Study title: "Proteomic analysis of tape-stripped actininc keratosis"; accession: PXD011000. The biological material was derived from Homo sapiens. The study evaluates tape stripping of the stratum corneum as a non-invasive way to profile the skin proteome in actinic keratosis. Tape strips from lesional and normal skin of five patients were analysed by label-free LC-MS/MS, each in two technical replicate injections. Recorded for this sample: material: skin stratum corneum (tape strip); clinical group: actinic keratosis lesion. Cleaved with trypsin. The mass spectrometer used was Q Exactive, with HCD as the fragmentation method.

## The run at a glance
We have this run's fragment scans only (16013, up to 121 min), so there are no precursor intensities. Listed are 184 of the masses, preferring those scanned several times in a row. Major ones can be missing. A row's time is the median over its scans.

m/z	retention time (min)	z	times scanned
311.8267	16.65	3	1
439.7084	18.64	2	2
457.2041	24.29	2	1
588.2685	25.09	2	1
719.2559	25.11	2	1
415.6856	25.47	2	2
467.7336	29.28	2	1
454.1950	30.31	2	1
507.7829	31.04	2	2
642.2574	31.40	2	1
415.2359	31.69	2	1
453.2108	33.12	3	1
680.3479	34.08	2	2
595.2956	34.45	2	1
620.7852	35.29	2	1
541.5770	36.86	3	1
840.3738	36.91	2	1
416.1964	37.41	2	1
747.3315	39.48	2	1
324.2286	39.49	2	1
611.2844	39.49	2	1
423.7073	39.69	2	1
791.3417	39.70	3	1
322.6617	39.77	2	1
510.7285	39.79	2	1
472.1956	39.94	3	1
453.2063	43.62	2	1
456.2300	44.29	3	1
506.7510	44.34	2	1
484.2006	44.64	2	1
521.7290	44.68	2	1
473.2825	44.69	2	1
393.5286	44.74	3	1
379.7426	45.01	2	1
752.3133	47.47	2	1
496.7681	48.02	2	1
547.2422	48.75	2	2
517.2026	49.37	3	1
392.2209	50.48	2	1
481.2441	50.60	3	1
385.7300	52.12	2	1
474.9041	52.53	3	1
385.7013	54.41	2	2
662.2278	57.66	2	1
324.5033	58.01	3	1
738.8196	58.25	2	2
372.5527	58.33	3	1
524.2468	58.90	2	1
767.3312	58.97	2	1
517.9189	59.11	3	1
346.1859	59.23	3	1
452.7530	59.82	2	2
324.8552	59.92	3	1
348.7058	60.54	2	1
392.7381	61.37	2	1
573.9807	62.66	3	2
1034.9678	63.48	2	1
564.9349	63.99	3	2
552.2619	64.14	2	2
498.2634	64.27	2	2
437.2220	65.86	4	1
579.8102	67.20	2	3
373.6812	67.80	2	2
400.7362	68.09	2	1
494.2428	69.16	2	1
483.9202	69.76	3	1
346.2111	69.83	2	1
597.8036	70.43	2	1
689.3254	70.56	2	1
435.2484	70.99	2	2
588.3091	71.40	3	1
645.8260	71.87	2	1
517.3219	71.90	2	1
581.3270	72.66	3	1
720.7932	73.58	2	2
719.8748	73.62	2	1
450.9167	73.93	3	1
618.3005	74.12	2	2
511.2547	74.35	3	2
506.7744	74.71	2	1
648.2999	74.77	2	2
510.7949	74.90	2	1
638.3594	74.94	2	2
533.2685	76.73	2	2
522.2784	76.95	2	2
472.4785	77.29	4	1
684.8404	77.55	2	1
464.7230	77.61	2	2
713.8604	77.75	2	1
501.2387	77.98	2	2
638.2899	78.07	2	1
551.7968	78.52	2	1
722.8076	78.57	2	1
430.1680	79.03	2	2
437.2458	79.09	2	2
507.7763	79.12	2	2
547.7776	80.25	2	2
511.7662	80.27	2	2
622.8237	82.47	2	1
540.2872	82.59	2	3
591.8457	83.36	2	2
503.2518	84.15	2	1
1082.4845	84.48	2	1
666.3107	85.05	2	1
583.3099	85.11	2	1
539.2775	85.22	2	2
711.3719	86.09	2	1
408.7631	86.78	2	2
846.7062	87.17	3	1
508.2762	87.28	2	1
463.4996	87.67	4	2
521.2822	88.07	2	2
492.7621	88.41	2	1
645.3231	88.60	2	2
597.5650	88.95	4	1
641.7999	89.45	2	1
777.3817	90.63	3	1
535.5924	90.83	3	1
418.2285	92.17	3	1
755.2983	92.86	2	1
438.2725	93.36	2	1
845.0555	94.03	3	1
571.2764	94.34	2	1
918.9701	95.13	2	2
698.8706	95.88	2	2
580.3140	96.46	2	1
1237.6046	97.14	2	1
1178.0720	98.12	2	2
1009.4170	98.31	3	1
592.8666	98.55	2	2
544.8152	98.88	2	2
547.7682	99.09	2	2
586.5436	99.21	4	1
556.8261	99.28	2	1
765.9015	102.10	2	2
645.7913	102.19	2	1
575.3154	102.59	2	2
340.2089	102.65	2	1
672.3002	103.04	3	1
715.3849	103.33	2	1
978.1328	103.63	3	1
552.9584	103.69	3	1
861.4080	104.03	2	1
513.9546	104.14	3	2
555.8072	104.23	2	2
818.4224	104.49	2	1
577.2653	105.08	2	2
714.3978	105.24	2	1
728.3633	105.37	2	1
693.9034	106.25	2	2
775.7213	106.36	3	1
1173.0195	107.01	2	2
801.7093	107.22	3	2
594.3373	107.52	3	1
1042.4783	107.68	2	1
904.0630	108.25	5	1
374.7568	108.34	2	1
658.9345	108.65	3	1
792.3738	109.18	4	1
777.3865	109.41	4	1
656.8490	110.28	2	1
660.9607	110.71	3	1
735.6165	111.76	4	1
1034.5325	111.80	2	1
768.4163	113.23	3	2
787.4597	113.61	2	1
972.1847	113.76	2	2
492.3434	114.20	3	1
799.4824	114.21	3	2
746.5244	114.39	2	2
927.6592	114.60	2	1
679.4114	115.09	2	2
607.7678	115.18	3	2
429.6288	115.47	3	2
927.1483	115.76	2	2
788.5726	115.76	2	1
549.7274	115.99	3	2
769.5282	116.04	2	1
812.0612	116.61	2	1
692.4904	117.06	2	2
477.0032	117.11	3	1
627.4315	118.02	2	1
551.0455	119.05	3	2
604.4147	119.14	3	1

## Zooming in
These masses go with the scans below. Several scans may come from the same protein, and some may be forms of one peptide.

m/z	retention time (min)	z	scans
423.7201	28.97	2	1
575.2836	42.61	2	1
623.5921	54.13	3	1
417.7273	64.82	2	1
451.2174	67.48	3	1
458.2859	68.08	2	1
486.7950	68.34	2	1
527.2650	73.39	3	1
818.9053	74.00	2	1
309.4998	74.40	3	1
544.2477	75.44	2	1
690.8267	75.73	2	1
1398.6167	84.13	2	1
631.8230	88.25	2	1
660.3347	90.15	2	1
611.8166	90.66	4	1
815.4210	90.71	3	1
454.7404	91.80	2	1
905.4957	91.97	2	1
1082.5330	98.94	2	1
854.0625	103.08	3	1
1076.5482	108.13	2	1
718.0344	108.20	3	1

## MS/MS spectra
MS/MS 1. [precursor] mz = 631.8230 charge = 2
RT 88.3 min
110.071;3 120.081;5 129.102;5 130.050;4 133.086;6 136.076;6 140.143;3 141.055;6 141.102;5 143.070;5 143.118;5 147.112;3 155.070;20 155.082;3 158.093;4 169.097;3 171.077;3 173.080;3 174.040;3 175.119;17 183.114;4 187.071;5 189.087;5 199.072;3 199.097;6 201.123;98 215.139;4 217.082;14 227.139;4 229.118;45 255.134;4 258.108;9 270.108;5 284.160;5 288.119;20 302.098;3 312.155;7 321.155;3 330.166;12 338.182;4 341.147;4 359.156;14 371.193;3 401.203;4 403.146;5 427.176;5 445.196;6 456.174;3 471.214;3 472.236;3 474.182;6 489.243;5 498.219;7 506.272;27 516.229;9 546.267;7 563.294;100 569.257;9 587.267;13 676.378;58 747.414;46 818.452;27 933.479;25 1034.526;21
Leading candidate: DLTDAAIGPAYR
Certainty: near certain
From: Sialidase-2 (NEU2, Q9Y3R4)
Annotation: y1 (175.119); y2 (338.182); y4 (506.272); y5 (563.294); y6 (676.378); y7 (747.414); y8 (818.452); y9 (933.479); y10 (1034.526); b2 (229.118); b3 (330.166); b4 (445.196); b5 (516.229); b6 (587.267); y1-17 (158.093); y2-17 (321.155); y4-17 (489.243); y5-17 (546.267); b3-18 (312.155); b5-18 (498.219); b6-18 (569.257); a2 (201.123); internal PA-28 (141.102); internal GP (155.082); internal PA (169.097); internal DA (187.071); internal TD-28 (189.087); internal TD-18 (199.072); internal LT (215.139); internal TD (217.082); internal DAA (258.108); internal TDA-18 (270.108); internal TDA (288.119); internal TDAA (359.156); internal DAAI (371.193); internal LTDA (401.203); immonium Y (136.076)

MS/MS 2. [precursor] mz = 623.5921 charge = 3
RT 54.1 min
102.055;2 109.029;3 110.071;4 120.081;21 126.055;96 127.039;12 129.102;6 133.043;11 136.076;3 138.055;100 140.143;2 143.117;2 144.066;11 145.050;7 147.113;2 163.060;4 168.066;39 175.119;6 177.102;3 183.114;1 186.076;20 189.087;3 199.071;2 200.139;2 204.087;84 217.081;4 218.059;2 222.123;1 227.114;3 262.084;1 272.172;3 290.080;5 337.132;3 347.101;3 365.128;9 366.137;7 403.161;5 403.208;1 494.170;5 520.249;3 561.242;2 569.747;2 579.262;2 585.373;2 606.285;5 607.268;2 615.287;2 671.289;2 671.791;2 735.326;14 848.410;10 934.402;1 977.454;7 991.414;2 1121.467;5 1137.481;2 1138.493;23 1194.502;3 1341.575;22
Leading candidate: FGC[Carbamidomethyl]EIENN[Glycan:HexNAc2Hex2]R
Certainty: very likely
From: Zinc-alpha-2-glycoprotein (AZGP1, P25311)
Annotation: y1 (175.119); y3 (403.208); y7 (934.402); b3 (365.128); b4 (494.170); a2 (177.102); a3 (337.132); oxonium HexNAc fragment (138.055); oxonium HexNAc fragment (144.066); oxonium HexNAc-2H2O (168.066); oxonium HexNAc-H2O (186.076); oxonium HexNAc (204.087); oxonium HexHexNAc (366.137); Y0(2+) (569.747); Y1(2+) (671.289); Y0 (1138.493); Y1 (1341.575); internal GC[Carbamidomethyl] (218.059); internal C[Carbamidomethyl]E-28 (262.084); internal C[Carbamidomethyl]E (290.080); internal GC[Carbamidomethyl]E (347.101); internal C[Carbamidomethyl]EI (403.161); immonium E (102.055); immonium F (120.081); immonium C(cam) (133.043); Y1(2+) isotope (671.791)

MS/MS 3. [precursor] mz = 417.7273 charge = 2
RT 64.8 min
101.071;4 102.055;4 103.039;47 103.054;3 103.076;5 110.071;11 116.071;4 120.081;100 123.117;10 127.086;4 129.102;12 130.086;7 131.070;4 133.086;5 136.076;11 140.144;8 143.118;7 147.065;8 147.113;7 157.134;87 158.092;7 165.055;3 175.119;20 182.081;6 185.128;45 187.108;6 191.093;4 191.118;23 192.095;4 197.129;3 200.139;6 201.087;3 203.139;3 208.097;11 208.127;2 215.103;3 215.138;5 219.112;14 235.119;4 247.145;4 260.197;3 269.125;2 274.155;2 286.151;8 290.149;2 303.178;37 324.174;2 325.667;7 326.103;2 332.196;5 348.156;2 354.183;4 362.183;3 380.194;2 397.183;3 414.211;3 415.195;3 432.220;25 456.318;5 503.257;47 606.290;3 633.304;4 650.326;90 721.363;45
Leading candidate: LAFAEQR
Certainty: near certain
From: Sialidase-2 (NEU2, Q9Y3R4)
Annotation: y1 (175.119); y2 (303.178); y3 (432.220); y4 (503.257); y5 (650.326); y5(2+) (325.667); y6 (721.363); b2 (185.128); b3 (332.196); y1-17 (158.092); y2-17 (286.151); y3-18 (414.211); y3-17 (415.195); y5-17 (633.304); a2 (157.134); internal AF-28 (191.118); internal AE (201.087); internal AF (219.112); internal AFA (290.149); internal FAE (348.156); immonium Q (101.071); immonium E (102.055); immonium F (120.081)

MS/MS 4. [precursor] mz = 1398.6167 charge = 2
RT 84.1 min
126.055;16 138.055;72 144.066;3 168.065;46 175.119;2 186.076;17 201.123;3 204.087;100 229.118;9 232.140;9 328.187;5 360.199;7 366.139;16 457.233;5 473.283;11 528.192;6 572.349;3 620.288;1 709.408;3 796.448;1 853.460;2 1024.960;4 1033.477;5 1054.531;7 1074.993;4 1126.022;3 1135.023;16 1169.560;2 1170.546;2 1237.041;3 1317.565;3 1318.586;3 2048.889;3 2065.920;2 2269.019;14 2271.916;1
Leading candidate: DIVEYYNDSNGSHVLQGR plus an N-glycan of composition HexNAc2Hex2 (+730.264 Da), site not determined
Certainty: very likely
From: Zinc-alpha-2-glycoprotein (AZGP1, P25311)
Annotation: y1 (175.119); y2 (232.140); y3 (360.199); y4 (473.283); y5 (572.349); y6 (709.408); y7 (796.448); y8 (853.460); y10 (1054.531); y11 (1169.560); b2 (229.118); b3 (328.187); b4 (457.233); b5 (620.288); a2 (201.123); oxonium HexNAc fragment (138.055); oxonium HexNAc fragment (144.066); oxonium HexNAc-2H2O (168.065); oxonium HexNAc-H2O (186.076); oxonium HexNAc (204.087); oxonium HexHexNAc (366.139); oxonium Hex2HexNAc (528.192); Y0(2+) (1033.477); Y1(2+) (1135.023); Y3(2+) (1317.565); Y0 (2065.920); Y1 (2269.019)

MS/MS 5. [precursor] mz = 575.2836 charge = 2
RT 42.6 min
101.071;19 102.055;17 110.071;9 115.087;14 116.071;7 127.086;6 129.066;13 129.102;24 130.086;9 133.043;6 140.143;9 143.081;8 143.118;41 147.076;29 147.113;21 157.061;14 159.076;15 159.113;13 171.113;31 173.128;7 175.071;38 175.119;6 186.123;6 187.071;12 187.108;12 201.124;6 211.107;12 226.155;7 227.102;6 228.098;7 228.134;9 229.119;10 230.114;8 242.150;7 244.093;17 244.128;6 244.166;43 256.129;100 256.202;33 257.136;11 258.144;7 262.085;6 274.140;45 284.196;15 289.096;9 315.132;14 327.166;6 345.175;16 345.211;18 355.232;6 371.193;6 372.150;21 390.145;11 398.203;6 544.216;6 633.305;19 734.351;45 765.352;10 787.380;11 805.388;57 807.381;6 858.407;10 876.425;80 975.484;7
Leading candidate: SSVAATC[Carbamidomethyl]QTPK
Certainty: near certain
From: Ribonuclease 7 (RNASE7, Q9H1E1)
Annotation: y1 (147.113); y2 (244.166); y3 (345.211); y5 (633.305); y6 (734.351); y7 (805.388); y8 (876.425); y9 (975.484); b2 (175.071); b3 (274.140); b4 (345.175); y1-18 (129.102); y1-17 (130.086); y2-18 (226.155); y7-18 (787.380); y8-18 (858.407); b2-18 (157.061); b3-18 (256.129); b4-18 (327.166); b5-18 (398.203); a2 (147.076); internal AA-28 (115.087); internal AA (143.081); internal VA-28 (143.118); internal SV-28 (159.113); internal VA (171.113); internal SV (187.108); internal QT (230.114); internal VAA (242.150); internal AAT (244.128); internal SVA (258.144); internal TC[Carbamidomethyl] (262.085); internal C[Carbamidomethyl]Q (289.096); internal TC[Carbamidomethyl]Q (390.145); immonium Q (101.071); immonium C(cam) (133.043)

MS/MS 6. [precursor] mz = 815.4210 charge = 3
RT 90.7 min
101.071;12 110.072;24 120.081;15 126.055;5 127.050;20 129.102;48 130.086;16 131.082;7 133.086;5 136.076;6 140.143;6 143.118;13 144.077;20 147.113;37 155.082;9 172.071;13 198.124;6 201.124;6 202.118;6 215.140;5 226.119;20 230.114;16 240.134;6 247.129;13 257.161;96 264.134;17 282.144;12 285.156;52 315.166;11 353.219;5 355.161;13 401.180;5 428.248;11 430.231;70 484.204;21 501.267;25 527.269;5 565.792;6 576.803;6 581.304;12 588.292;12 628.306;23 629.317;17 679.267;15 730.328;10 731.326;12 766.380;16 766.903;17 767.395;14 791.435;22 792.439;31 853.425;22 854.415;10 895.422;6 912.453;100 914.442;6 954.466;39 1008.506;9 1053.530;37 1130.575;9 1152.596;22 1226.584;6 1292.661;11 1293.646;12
Leading candidate: [Carbamidomethyl]-NILDRQDPPSVVVTSHQAPGEK
Certainty: very likely
From: Zinc-alpha-2-glycoprotein (AZGP1, P25311)
Annotation: y1 (147.113); y4 (430.231); y5 (501.267); y6 (629.317); y6(2+) (315.166); y7 (766.380); y8 (853.425); y9 (954.466); y10 (1053.530); y10(2+) (527.269); y11 (1152.596); y11(2+) (576.803); y15(2+) (766.903); b1 (172.071); b2 (285.156); b7 (912.453); b11 (1292.661); y1-18 (129.102); y1-17 (130.086); b7-17 (895.422); b10-18(2+) (588.292); a1 (144.077); a2 (257.161); internal PG (155.082); internal VT (201.124); internal APG (226.119); internal PPS-18 (264.134); internal PPS (282.144); internal APGE (355.161); immonium Q (101.071); immonium H (110.072)

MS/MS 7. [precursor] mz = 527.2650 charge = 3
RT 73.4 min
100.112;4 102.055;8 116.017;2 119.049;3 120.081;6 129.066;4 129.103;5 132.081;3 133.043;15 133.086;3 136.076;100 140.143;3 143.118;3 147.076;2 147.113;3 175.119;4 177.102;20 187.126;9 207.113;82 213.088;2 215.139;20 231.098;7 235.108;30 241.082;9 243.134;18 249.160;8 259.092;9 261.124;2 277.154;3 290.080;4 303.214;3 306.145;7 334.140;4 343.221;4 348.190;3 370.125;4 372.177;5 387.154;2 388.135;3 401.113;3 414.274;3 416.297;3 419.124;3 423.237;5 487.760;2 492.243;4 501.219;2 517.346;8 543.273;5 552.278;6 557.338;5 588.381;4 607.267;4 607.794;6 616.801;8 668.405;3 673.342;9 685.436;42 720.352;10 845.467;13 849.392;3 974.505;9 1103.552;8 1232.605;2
Leading candidate: AYLEEEC[Carbamidomethyl]PATLRK
Certainty: near certain
From: Zinc-alpha-2-glycoprotein (AZGP1, P25311)
Annotation: y1 (147.113); y2 (303.214); y3 (416.297); y4 (517.346); y5 (588.381); y6 (685.436); y6(2+) (343.221); y7 (845.467); y7(2+) (423.237); y8 (974.505); y8(2+) (487.760); y9 (1103.552); y9(2+) (552.278); y10 (1232.605); y10(2+) (616.801); y11(2+) (673.342); b2 (235.108); b3 (348.190); y1-18 (129.103); y6-17 (668.405); y9-18(2+) (543.273); y10-18(2+) (607.794); a2 (207.113); internal TL (215.139); internal EE-28 (231.098); internal EE-18 (241.082); internal LE (243.134); internal YL-28 (249.160); internal EE (259.092); internal YL (277.154); internal EC[Carbamidomethyl] (290.080); internal EEE-18 (370.125); internal LEE (372.177); internal EEE (388.135); internal EEC[Carbamidomethyl]-18 (401.113); internal EEC[Carbamidomethyl] (419.124); internal LEEE (501.219); immonium E (102.055); immonium C(cam) (133.043); immonium Y (136.076)

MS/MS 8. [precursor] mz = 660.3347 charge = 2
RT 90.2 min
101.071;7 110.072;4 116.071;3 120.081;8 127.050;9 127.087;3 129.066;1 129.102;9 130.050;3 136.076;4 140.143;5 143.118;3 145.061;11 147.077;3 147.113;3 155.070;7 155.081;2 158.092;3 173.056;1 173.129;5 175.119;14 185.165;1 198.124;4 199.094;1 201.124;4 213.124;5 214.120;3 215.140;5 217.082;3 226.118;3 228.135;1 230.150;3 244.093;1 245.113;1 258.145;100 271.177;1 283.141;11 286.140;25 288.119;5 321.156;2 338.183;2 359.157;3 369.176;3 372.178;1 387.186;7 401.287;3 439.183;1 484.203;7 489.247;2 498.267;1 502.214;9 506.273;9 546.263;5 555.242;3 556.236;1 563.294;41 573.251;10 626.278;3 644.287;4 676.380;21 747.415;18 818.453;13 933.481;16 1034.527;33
Compared with scan 1, this peptide measures about 57.02 Da heavier. Recurring here: that scan's y2, y4, y5, y6, y7, y8, y9 and y10. Moved by the same mass: that scan's b2 to 286.140, b3 to 387.186, b4 to 502.214, b5 to 573.251, b6 to 644.287.
Leading candidate: [Carbamidomethyl]-DLTDAAIGPAYR
Certainty: very likely
From: Sialidase-2 (NEU2, Q9Y3R4)
Annotation: y1 (175.119); y2 (338.183); y4 (506.273); y5 (563.294); y6 (676.380); y7 (747.415); y8 (818.453); y9 (933.481); y10 (1034.527); b1 (173.056); b2 (286.140); b3 (387.186); b4 (502.214); b5 (573.251); b6 (644.287); y1-17 (158.092); y2-17 (321.156); y4-17 (489.247); y5-17 (546.263); b3-18 (369.176); b4-18 (484.203); b5-18 (555.242); b6-18 (626.278); a1 (145.061); a2 (258.145); internal GP-28 (127.087); internal GP (155.081); internal LT (215.140); internal TD (217.082); internal GPA (226.118); internal TDA (288.119); internal TDAA (359.157); immonium Y (136.076)

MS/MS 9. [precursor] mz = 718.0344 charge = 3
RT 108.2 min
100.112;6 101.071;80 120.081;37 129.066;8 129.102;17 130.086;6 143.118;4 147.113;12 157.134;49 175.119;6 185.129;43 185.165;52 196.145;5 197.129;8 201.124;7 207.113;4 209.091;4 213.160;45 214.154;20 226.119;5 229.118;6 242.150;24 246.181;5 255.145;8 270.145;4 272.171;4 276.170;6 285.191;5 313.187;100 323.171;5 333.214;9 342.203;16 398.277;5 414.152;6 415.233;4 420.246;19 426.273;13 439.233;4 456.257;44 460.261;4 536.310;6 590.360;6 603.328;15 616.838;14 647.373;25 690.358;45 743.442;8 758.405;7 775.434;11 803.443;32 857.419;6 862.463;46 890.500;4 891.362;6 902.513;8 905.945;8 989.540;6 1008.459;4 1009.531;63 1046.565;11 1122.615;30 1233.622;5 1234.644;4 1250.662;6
Leading candidate: LVEPPPQGC[Carbamidomethyl]QGSVISFPSPR
Certainty: near certain
From: Sialidase-2 (NEU2, Q9Y3R4)
Annotation: y1 (175.119); y2 (272.171); y4 (456.257); y5 (603.328); y6 (690.358); y7 (803.443); y8 (902.513); y9 (989.540); y10 (1046.565); y16(2+) (857.419); y17(2+) (905.945); b2 (213.160); b3 (342.203); b5 (536.310); y2-17 (255.145); y4-17 (439.233); a2 (185.165); internal PPQ (323.171); immonium Q (101.071); immonium F (120.081)

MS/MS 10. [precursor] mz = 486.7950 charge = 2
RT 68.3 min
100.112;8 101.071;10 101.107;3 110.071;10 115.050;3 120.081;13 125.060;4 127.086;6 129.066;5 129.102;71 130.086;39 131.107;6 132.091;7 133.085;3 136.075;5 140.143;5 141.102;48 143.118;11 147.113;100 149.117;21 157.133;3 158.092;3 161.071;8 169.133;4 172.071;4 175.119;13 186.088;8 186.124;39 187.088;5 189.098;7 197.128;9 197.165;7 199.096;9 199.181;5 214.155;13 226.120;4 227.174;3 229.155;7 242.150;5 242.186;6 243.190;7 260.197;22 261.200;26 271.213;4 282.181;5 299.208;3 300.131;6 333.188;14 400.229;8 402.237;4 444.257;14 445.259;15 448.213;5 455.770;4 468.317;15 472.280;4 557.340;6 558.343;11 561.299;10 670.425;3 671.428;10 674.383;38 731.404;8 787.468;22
Leading candidate: [Carbamidomethyl]-KLILDSAR
Certainty: likely
Also possible: K[Carbamidomethyl]LILDSAR - long shot
The site of the modification is ambiguous.
From: Transketolase (TKT, P29401)
Annotation (top candidate): y1 (175.119); y3 (333.188); y4 (448.213); y5 (561.299); y6 (674.383); y7 (787.468); b1 (186.124); b2 (299.208); y1-17 (158.092); b2-17 (282.181); a2 (271.213); immonium K (101.107)

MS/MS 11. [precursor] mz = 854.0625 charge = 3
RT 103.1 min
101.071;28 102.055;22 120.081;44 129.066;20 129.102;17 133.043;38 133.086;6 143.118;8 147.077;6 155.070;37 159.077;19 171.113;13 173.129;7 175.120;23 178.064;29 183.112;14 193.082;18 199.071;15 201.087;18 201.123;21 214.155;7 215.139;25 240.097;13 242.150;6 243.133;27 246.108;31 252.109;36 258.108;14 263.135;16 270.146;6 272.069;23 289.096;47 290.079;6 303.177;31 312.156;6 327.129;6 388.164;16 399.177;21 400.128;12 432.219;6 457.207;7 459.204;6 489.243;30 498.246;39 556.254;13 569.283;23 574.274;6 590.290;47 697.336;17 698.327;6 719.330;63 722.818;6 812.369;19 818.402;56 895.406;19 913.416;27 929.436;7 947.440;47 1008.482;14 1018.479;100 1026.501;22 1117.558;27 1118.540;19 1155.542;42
Leading candidate: [Carbamidomethyl]-GHFVAQDTLEC[Carbamidomethyl]QVAEVETGEQR
Certainty: toss-up
Also possible: GH[Carbamidomethyl]FVAQDTLEC[Carbamidomethyl]QVAEVETGEQR - long shot
The site of the modification is ambiguous.
From: Sialidase-2 (NEU2, Q9Y3R4), if the peptide is right
Annotation (top candidate): y1 (175.120); y2 (303.177); y3 (432.219); y4 (489.243); y5 (590.290); y6 (719.330); y7 (818.402); y8 (947.440); y9 (1018.479); y10 (1117.558); b2 (252.109); b3 (399.177); b4 (498.246); b5 (569.283); b6 (697.336); b7 (812.369); b8 (913.416); b8(2+) (457.207); b9 (1026.501); b10 (1155.542); y8-18 (929.436); b8-18 (895.406); b9-18 (1008.482); internal VA-28 (143.118); internal TG (159.077); internal VA (171.113); internal AE (201.087); internal TL (215.139); internal EQ-18 (240.097); internal LE (243.133); internal EQ (258.108); internal EC[Carbamidomethyl]-18 (272.069); internal C[Carbamidomethyl]Q (289.096); internal EC[Carbamidomethyl] (290.079); internal C[Carbamidomethyl]QV (388.164); internal C[Carbamidomethyl]QVA (459.204); immonium Q (101.071); immonium E (102.055); immonium F (120.081); immonium C(cam) (133.043)

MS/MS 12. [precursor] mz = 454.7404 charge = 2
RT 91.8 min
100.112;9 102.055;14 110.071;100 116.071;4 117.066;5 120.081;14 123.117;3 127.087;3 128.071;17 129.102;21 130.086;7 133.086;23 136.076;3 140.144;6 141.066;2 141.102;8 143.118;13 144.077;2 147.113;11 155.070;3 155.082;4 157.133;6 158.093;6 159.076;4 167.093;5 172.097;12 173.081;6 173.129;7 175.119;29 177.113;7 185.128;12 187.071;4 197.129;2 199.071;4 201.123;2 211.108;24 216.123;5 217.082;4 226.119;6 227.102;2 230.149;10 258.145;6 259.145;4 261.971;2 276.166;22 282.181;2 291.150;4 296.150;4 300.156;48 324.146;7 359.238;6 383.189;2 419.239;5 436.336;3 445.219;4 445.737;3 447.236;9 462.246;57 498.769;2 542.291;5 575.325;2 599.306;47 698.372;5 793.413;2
Leading candidate: ID[Dehydrated]VHWTR
Certainty: very likely
From: Zinc-alpha-2-glycoprotein (AZGP1, P25311)
Annotation: y1 (175.119); y2 (276.166); y3 (462.246); y4 (599.306); y4(2+) (300.156); y5 (698.372); b2 (211.108); b4 (447.236); y1-17 (158.093); y3-17 (445.219); y4-18(2+) (291.150); a3 (282.181); a4 (419.239); p-18(2+) (445.737); internal HW-28 (296.150); internal HW (324.146); immonium H (110.071)

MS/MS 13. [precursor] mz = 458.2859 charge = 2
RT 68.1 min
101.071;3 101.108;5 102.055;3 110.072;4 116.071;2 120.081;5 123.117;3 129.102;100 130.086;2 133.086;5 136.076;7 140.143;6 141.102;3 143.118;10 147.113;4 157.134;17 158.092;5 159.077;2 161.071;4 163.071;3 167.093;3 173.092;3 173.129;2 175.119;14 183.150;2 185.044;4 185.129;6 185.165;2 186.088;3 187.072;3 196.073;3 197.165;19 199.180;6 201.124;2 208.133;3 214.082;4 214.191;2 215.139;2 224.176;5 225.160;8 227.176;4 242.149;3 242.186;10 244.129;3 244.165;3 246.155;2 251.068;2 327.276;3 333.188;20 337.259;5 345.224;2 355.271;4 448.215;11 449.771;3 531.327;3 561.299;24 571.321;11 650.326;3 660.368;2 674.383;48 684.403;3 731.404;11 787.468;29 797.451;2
Leading candidate: KLILDSAR
Certainty: near certain
From: Transketolase (TKT, P29401)
Annotation: y1 (175.119); y2 (246.155); y3 (333.188); y4 (448.215); y5 (561.299); y6 (674.383); y7 (787.468); b2 (242.186); b3 (355.271); y1-17 (158.092); b2-18 (224.176); b2-17 (225.160); b3-18 (337.259); a1 (101.108); a2 (214.191); a3 (327.276); p-17(2+) (449.771)

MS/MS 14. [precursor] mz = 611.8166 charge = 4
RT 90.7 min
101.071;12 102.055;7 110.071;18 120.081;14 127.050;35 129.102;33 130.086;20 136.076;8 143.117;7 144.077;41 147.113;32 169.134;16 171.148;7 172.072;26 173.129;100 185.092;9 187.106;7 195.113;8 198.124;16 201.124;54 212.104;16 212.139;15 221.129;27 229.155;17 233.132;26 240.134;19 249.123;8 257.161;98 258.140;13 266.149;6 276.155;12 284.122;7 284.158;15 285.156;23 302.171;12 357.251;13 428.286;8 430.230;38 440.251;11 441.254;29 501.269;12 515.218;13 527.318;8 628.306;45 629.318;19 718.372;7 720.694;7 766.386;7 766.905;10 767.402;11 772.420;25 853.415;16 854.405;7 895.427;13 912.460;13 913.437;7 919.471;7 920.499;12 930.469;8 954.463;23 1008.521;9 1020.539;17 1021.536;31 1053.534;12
The same neutral mass as scan 6, at another charge and at about the same time. The peaks in common include that scan's y4, y5, y6, y7, y8, y9, y10 and y15(2+).
Leading candidate: [Carbamidomethyl]-NILDRQDPPSVVVTSHQAPGEK
Certainty: very likely
From: Zinc-alpha-2-glycoprotein (AZGP1, P25311)
Annotation: y1 (147.113); y2 (276.155); y4 (430.230); y5 (501.269); y6 (629.318); y7 (766.386); y8 (853.415); y9 (954.463); y10 (1053.534); y15(2+) (766.905); b1 (172.072); b2 (285.156); b7 (912.460); y1-18 (129.102); y1-17 (130.086); b7-17 (895.427); a1 (144.077); a2 (257.161); internal PSV-18 (266.149); internal PGE (284.122); internal PSV (284.158); internal DRQD (515.218); immonium Q (101.071); immonium E (102.055); immonium H (110.071); y15(2+) isotope (767.402)

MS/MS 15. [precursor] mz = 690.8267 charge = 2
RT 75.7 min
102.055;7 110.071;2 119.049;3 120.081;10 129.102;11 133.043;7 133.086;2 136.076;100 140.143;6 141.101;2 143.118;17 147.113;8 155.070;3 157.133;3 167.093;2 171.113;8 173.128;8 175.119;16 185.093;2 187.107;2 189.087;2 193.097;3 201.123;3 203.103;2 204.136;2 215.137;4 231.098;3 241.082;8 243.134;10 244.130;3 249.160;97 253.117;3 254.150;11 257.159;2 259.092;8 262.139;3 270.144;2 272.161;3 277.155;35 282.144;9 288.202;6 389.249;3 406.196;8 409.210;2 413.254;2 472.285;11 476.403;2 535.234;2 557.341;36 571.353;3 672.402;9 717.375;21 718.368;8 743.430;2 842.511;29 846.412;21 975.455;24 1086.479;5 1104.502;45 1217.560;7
Leading candidate: YLEEEC[Carbamidomethyl]PATLR
Certainty: near certain
From: Zinc-alpha-2-glycoprotein (AZGP1, P25311)
Annotation: y1 (175.119); y2 (288.202); y3 (389.249); y5 (557.341); y6 (717.375); y7 (846.412); y8 (975.455); y9 (1104.502); b2 (277.155); b3 (406.196); b4 (535.234); y9-18 (1086.479); a2 (249.160); internal TL (215.137); internal EE-28 (231.098); internal EE-18 (241.082); internal LE (243.134); internal EE (259.092); internal PAT (270.144); immonium E (102.055); immonium C(cam) (133.043); immonium Y (136.076)

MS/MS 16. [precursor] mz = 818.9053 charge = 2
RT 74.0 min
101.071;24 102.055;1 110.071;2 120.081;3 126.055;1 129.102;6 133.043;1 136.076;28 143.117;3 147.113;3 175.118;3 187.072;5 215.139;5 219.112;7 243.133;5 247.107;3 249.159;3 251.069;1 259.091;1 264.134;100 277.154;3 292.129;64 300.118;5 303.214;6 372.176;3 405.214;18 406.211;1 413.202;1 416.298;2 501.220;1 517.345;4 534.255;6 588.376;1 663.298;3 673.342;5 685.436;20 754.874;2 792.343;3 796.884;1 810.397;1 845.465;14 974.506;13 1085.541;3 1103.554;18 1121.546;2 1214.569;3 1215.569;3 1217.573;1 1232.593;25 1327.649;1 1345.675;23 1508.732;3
Relative to scan 7, the neutral mass is about 57.02 Da heavier. Recurring here: that scan's y4, y5, y6, y7, y8, y9, y10 and y11(2+). Moved by the same mass: scan 7's b2 to 292.129, b3 to 405.214.
Leading candidate: [Carbamidomethyl]-AYLEEEC[Carbamidomethyl]PATLRK
Certainty: very likely
From: Zinc-alpha-2-glycoprotein (AZGP1, P25311)
Annotation: y1 (147.113); y2 (303.214); y3 (416.298); y4 (517.345); y5 (588.376); y6 (685.436); y7 (845.465); y8 (974.506); y9 (1103.554); y10 (1232.593); y11 (1345.675); y11(2+) (673.342); y12 (1508.732); y12(2+) (754.874); b2 (292.129); b3 (405.214); b4 (534.255); b5 (663.298); b6 (792.343); y1-18 (129.102); y9-18 (1085.541); y10-17 (1215.569); a1 (101.071); a2 (264.134); p-17(2+) (810.397); internal TL (215.139); internal LE (243.133); internal YL-28 (249.159); internal EE (259.091); internal YL (277.154); internal LEE (372.176); internal LEEE (501.220); immonium E (102.055); immonium C(cam) (133.043); immonium Y (136.076)

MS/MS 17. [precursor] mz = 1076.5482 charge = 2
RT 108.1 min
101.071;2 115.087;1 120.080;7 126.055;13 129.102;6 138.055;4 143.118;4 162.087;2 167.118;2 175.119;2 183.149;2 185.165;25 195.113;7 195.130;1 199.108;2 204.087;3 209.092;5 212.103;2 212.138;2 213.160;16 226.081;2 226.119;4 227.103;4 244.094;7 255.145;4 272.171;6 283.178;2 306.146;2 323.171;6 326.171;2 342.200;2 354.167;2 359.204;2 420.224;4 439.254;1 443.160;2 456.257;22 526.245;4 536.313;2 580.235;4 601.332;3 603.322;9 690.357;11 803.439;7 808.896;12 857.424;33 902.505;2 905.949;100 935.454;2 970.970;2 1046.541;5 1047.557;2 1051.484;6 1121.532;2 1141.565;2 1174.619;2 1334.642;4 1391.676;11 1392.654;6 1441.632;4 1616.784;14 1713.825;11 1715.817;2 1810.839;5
Same neutral mass as scan 9, in a different charge state and at about the same time. Recurring here: scan 9's y2, y4, y5, y6, y7, y8, y16(2+) and y17(2+).
Leading candidate: LVEPPPQGC[Carbamidomethyl]QGSVISFPSPR
Certainty: near certain
From: Sialidase-2 (NEU2, Q9Y3R4)
Annotation: y1 (175.119); y2 (272.171); y3 (359.204); y4 (456.257); y5 (603.322); y6 (690.357); y7 (803.439); y8 (902.505); y11 (1174.619); y12 (1334.642); y13 (1391.676); y15 (1616.784); y15(2+) (808.896); y16 (1713.825); y16(2+) (857.424); y17(2+) (905.949); b2 (213.160); b3 (342.200); b4 (439.254); b5 (536.313); y2-17 (255.145); a2 (185.165); internal PP-28 (167.118); internal PP (195.113); internal EP-28 (199.108); internal EP-18 (209.092); internal PQ (226.119); internal EP (227.103); internal PPQ (323.171); internal VEP (326.171); internal PPPQ (420.224); immonium Q (101.071); immonium F (120.080)

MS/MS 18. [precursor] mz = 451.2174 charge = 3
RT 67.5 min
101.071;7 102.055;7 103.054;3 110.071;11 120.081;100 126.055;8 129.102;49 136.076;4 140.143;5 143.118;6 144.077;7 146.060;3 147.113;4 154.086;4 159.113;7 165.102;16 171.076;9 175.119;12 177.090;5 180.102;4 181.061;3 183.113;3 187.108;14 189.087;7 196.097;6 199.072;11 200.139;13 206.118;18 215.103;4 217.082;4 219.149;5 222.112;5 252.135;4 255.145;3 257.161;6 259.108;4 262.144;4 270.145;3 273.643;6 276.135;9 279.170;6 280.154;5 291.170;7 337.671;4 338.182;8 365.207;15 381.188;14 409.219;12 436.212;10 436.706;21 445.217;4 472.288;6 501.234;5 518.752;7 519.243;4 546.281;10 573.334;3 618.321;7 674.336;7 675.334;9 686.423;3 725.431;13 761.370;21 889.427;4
Leading candidate: ESVFQSGAHAYR
Certainty: near certain
From: Sialidase-2 (NEU2, Q9Y3R4)
Annotation: y1 (175.119); y2 (338.182); y3 (409.219); y4 (546.281); y4(2+) (273.643); y6 (674.336); y6(2+) (337.671); y7 (761.370); y7(2+) (381.188); y8 (889.427); y8(2+) (445.217); y9(2+) (518.752); b2 (217.082); y8-18(2+) (436.212); y8-17(2+) (436.706); b2-18 (199.072); a1 (102.055); a2 (189.087); internal SV-28 (159.113); internal SV (187.108); internal FQ (276.135); immonium Q (101.071); immonium H (110.071); immonium F (120.081); immonium Y (136.076)

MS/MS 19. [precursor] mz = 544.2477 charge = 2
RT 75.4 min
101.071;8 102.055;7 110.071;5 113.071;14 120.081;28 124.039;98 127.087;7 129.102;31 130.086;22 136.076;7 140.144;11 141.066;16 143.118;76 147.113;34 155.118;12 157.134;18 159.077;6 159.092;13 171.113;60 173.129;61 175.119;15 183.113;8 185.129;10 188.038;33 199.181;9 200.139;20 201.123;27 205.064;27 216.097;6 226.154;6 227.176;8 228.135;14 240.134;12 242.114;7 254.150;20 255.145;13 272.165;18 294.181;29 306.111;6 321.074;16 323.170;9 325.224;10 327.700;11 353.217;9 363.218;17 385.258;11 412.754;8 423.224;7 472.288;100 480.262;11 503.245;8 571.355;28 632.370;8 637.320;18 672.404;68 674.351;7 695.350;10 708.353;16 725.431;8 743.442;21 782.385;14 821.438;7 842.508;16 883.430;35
Leading candidate: GM[Oxidation]TSSQWFK
Certainty: very likely
From: Ribonuclease 7 (RNASE7, Q9H1E1)
Annotation: y1 (147.113); y2 (294.181); y3 (480.262); y5 (695.350); y6 (782.385); y7 (883.430); b2 (205.064); b3 (306.111); y1-18 (129.102); y1-17 (130.086); b2-64 (141.066); b3-64 (242.114); immonium Q (101.071); immonium F (120.081); immonium W (159.092)

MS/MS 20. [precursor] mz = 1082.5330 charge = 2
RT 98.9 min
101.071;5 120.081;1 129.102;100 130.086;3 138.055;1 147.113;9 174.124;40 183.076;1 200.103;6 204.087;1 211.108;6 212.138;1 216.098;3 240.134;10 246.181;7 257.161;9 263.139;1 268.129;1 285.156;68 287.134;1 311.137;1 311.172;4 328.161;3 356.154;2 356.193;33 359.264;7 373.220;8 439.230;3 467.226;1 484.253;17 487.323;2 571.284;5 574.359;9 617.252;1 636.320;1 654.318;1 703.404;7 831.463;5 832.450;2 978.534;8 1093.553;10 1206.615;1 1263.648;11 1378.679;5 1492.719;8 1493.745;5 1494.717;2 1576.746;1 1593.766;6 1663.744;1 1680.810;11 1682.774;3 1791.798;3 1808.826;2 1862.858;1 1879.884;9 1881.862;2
Leading candidate: [Carbamidomethyl]-VQAQSTNDGLDFQESQLVK
Certainty: likely
From: Sialidase-2 (NEU2, Q9Y3R4), if the peptide is right
Annotation: y1 (147.113); y2 (246.181); y3 (359.264); y4 (487.323); y5 (574.359); y6 (703.404); y7 (831.463); y8 (978.534); y9 (1093.553); y10 (1206.615); y11 (1263.648); y12 (1378.679); y13 (1492.719); y14 (1593.766); y15 (1680.810); y17 (1879.884); b2 (285.156); b3 (356.193); b4 (484.253); b5 (571.284); y1-17 (130.086); y14-17 (1576.746); y17-17 (1862.858); b2-17 (268.129); b4-17 (467.226); b6-18 (654.318); a1 (129.102); a2 (257.161); internal QA (200.103); internal QS (216.098); internal AQS (287.134); internal QAQ (328.161); immonium Q (101.071); immonium F (120.081)

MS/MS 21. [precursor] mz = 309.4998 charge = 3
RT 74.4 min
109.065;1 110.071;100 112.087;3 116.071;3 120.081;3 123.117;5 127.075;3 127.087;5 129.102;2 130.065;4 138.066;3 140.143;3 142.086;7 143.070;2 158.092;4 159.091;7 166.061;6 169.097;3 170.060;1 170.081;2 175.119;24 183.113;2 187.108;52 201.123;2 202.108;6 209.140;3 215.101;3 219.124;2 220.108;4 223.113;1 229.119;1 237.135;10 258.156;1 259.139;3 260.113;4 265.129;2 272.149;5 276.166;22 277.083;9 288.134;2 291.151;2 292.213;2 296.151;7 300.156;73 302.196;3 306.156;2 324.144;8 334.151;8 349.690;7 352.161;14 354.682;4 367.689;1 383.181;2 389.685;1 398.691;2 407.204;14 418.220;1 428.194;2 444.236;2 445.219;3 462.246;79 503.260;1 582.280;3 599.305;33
Relative to scan 12, this peptide measures about 18.01 Da heavier. Shared peaks include scan 12's y1, y2, y3, y4 and y4(2+). Moved by the same mass: that scan's b2 to 229.119.
Leading candidate: IDVHWTR
Certainty: near certain
From: Zinc-alpha-2-glycoprotein (AZGP1, P25311)
Annotation: y1 (175.119); y2 (276.166); y3 (462.246); y4 (599.305); y4(2+) (300.156); y5(2+) (349.690); y6(2+) (407.204); b2 (229.119); y1-17 (158.092); y2-18 (258.156); y2-17 (259.139); y3-18 (444.236); y3-17 (445.219); y3-17(2+) (223.113); y4-17 (582.280); y4-18(2+) (291.151); y6-17(2+) (398.691); b6-18(2+) (367.689); a2 (201.123); internal DV-28 (187.108); internal VH-28 (209.140); internal DV (215.101); internal VH (237.135); internal WT (288.134); internal HW-28 (296.151); internal HW (324.144); internal DVH (352.161); immonium H (110.071); immonium R-17 (112.087); immonium W (159.091)

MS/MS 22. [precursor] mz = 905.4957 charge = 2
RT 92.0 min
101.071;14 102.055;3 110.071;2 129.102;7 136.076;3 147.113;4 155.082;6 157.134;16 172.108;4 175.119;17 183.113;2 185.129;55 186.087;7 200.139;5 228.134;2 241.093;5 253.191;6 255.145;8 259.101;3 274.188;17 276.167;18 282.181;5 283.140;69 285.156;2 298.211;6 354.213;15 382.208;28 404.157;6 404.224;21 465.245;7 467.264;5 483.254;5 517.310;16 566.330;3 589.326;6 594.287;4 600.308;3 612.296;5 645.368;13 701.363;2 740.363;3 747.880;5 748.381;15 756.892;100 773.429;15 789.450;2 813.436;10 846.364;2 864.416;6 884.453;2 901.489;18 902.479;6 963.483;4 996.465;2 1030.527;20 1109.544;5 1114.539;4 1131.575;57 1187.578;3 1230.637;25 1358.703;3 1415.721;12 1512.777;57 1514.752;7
Leading candidate: IAIPGQVTEQQQLQTR
Certainty: near certain
From: Sialidase-2 (NEU2, Q9Y3R4)
Annotation: y1 (175.119); y2 (276.167); y3 (404.224); y4 (517.310); y5 (645.368); y6 (773.429); y7 (901.489); y8 (1030.527); y9 (1131.575); y10 (1230.637); y11 (1358.703); y12 (1415.721); y13 (1512.777); y13(2+) (756.892); y14(2+) (813.436); b2 (185.129); b3 (298.211); y7-17 (884.453); y9-17 (1114.539); y13-18(2+) (747.880); y13-17(2+) (748.381); a2 (157.134); internal PG (155.082); internal GQ (186.087); internal QV-28 (200.139); internal QV (228.134); internal AIP (282.181); internal PGQ (283.140); internal GQV (285.156); internal PGQV (382.208); internal PGQVT (483.254); internal PGQVTE (612.296); immonium Q (101.071); immonium E (102.055)

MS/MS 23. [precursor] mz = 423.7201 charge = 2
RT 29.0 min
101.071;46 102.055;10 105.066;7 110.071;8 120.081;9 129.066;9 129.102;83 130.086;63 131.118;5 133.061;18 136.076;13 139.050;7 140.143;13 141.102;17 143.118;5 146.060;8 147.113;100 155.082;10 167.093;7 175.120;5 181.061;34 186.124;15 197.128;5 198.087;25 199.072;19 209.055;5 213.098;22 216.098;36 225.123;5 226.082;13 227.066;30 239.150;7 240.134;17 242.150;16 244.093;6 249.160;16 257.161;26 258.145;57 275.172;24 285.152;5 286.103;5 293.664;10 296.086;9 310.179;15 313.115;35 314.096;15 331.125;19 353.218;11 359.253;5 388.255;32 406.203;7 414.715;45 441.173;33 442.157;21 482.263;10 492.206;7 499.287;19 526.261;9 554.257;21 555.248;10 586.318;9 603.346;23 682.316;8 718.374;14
Leading candidate: QDSQLQK
Certainty: near certain
From: Zinc-alpha-2-glycoprotein (AZGP1, P25311)
Annotation: y1 (147.113); y2 (275.172); y3 (388.255); y5 (603.346); y6 (718.374); b2 (244.093); b3 (331.125); y1-18 (129.102); y1-17 (130.086); y2-18 (257.161); y2-17 (258.145); y4-17 (499.287); y5-17 (586.318); y5-17(2+) (293.664); b2-18 (226.082); b2-17 (227.066); b3-18 (313.115); b3-17 (314.096); b4-18 (441.173); b4-17 (442.157); b5-18 (554.257); b6-18 (682.316); a1 (101.071); a2 (216.098); p-18(2+) (414.715); internal QL (242.150)

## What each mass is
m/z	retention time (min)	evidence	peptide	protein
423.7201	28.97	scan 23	QDSQLQK	AZGP1
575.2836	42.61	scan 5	SSVAATC[Carbamidomethyl]QTPK	RNASE7
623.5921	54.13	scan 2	FGC[Carbamidomethyl]EIENN[Glycan:HexNAc2Hex2]R	AZGP1
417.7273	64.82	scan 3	LAFAEQR	NEU2
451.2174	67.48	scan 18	ESVFQSGAHAYR	NEU2
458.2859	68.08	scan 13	KLILDSAR	TKT
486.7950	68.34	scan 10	[Carbamidomethyl]-KLILDSAR (site uncertain)	TKT
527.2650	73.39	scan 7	AYLEEEC[Carbamidomethyl]PATLRK	AZGP1
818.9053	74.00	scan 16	[Carbamidomethyl]-AYLEEEC[Carbamidomethyl]PATLRK	AZGP1
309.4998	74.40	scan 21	IDVHWTR	AZGP1
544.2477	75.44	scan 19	GM[Oxidation]TSSQWFK	RNASE7
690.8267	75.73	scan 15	YLEEEC[Carbamidomethyl]PATLR	AZGP1
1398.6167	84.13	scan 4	DIVEYYNDSNGSHVLQGR with an N-glycan of composition HexNAc2Hex2 (+730.264 Da); the site is not settled	AZGP1
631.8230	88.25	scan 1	DLTDAAIGPAYR	NEU2
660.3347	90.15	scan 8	[Carbamidomethyl]-DLTDAAIGPAYR	NEU2
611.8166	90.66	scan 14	[Carbamidomethyl]-NILDRQDPPSVVVTSHQAPGEK	AZGP1
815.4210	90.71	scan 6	[Carbamidomethyl]-NILDRQDPPSVVVTSHQAPGEK	AZGP1
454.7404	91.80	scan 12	ID[Dehydrated]VHWTR	AZGP1
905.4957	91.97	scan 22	IAIPGQVTEQQQLQTR	NEU2
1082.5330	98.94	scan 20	[Carbamidomethyl]-VQAQSTNDGLDFQESQLVK (uncertain)	NEU2, if the peptide is right
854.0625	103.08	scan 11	[Carbamidomethyl]-GHFVAQDTLEC[Carbamidomethyl]QVAEVETGEQR (uncertain)	NEU2, if the peptide is right
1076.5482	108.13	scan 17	LVEPPPQGC[Carbamidomethyl]QGSVISFPSPR	NEU2
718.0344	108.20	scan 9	LVEPPPQGC[Carbamidomethyl]QGSVISFPSPR	NEU2

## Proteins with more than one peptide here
- Scans 1, 3, 8, 9, 17, 18 and 22: 5 peptides of Sialidase-2 (NEU2, Q9Y3R4). These scans cover residues 10-21, 35-41, 103-118, 141-152 and 264-283 of its 380 residues. Scans 11 and 20 may belong here too.
- Scans 2, 4, 6, 7, 12, 14, 15, 16, 21 and 23: 7 peptides of Zinc-alpha-2-glycoprotein (AZGP1, P25311). These scans cover residues 85-91, 103-129, 180-192, 199-220 and 235-241 of its 298 residues.
- Scans 5 and 19: 2 peptides of Ribonuclease 7 (RNASE7, Q9H1E1). These scans cover residues 32-40 and 77-87 of its 156 residues.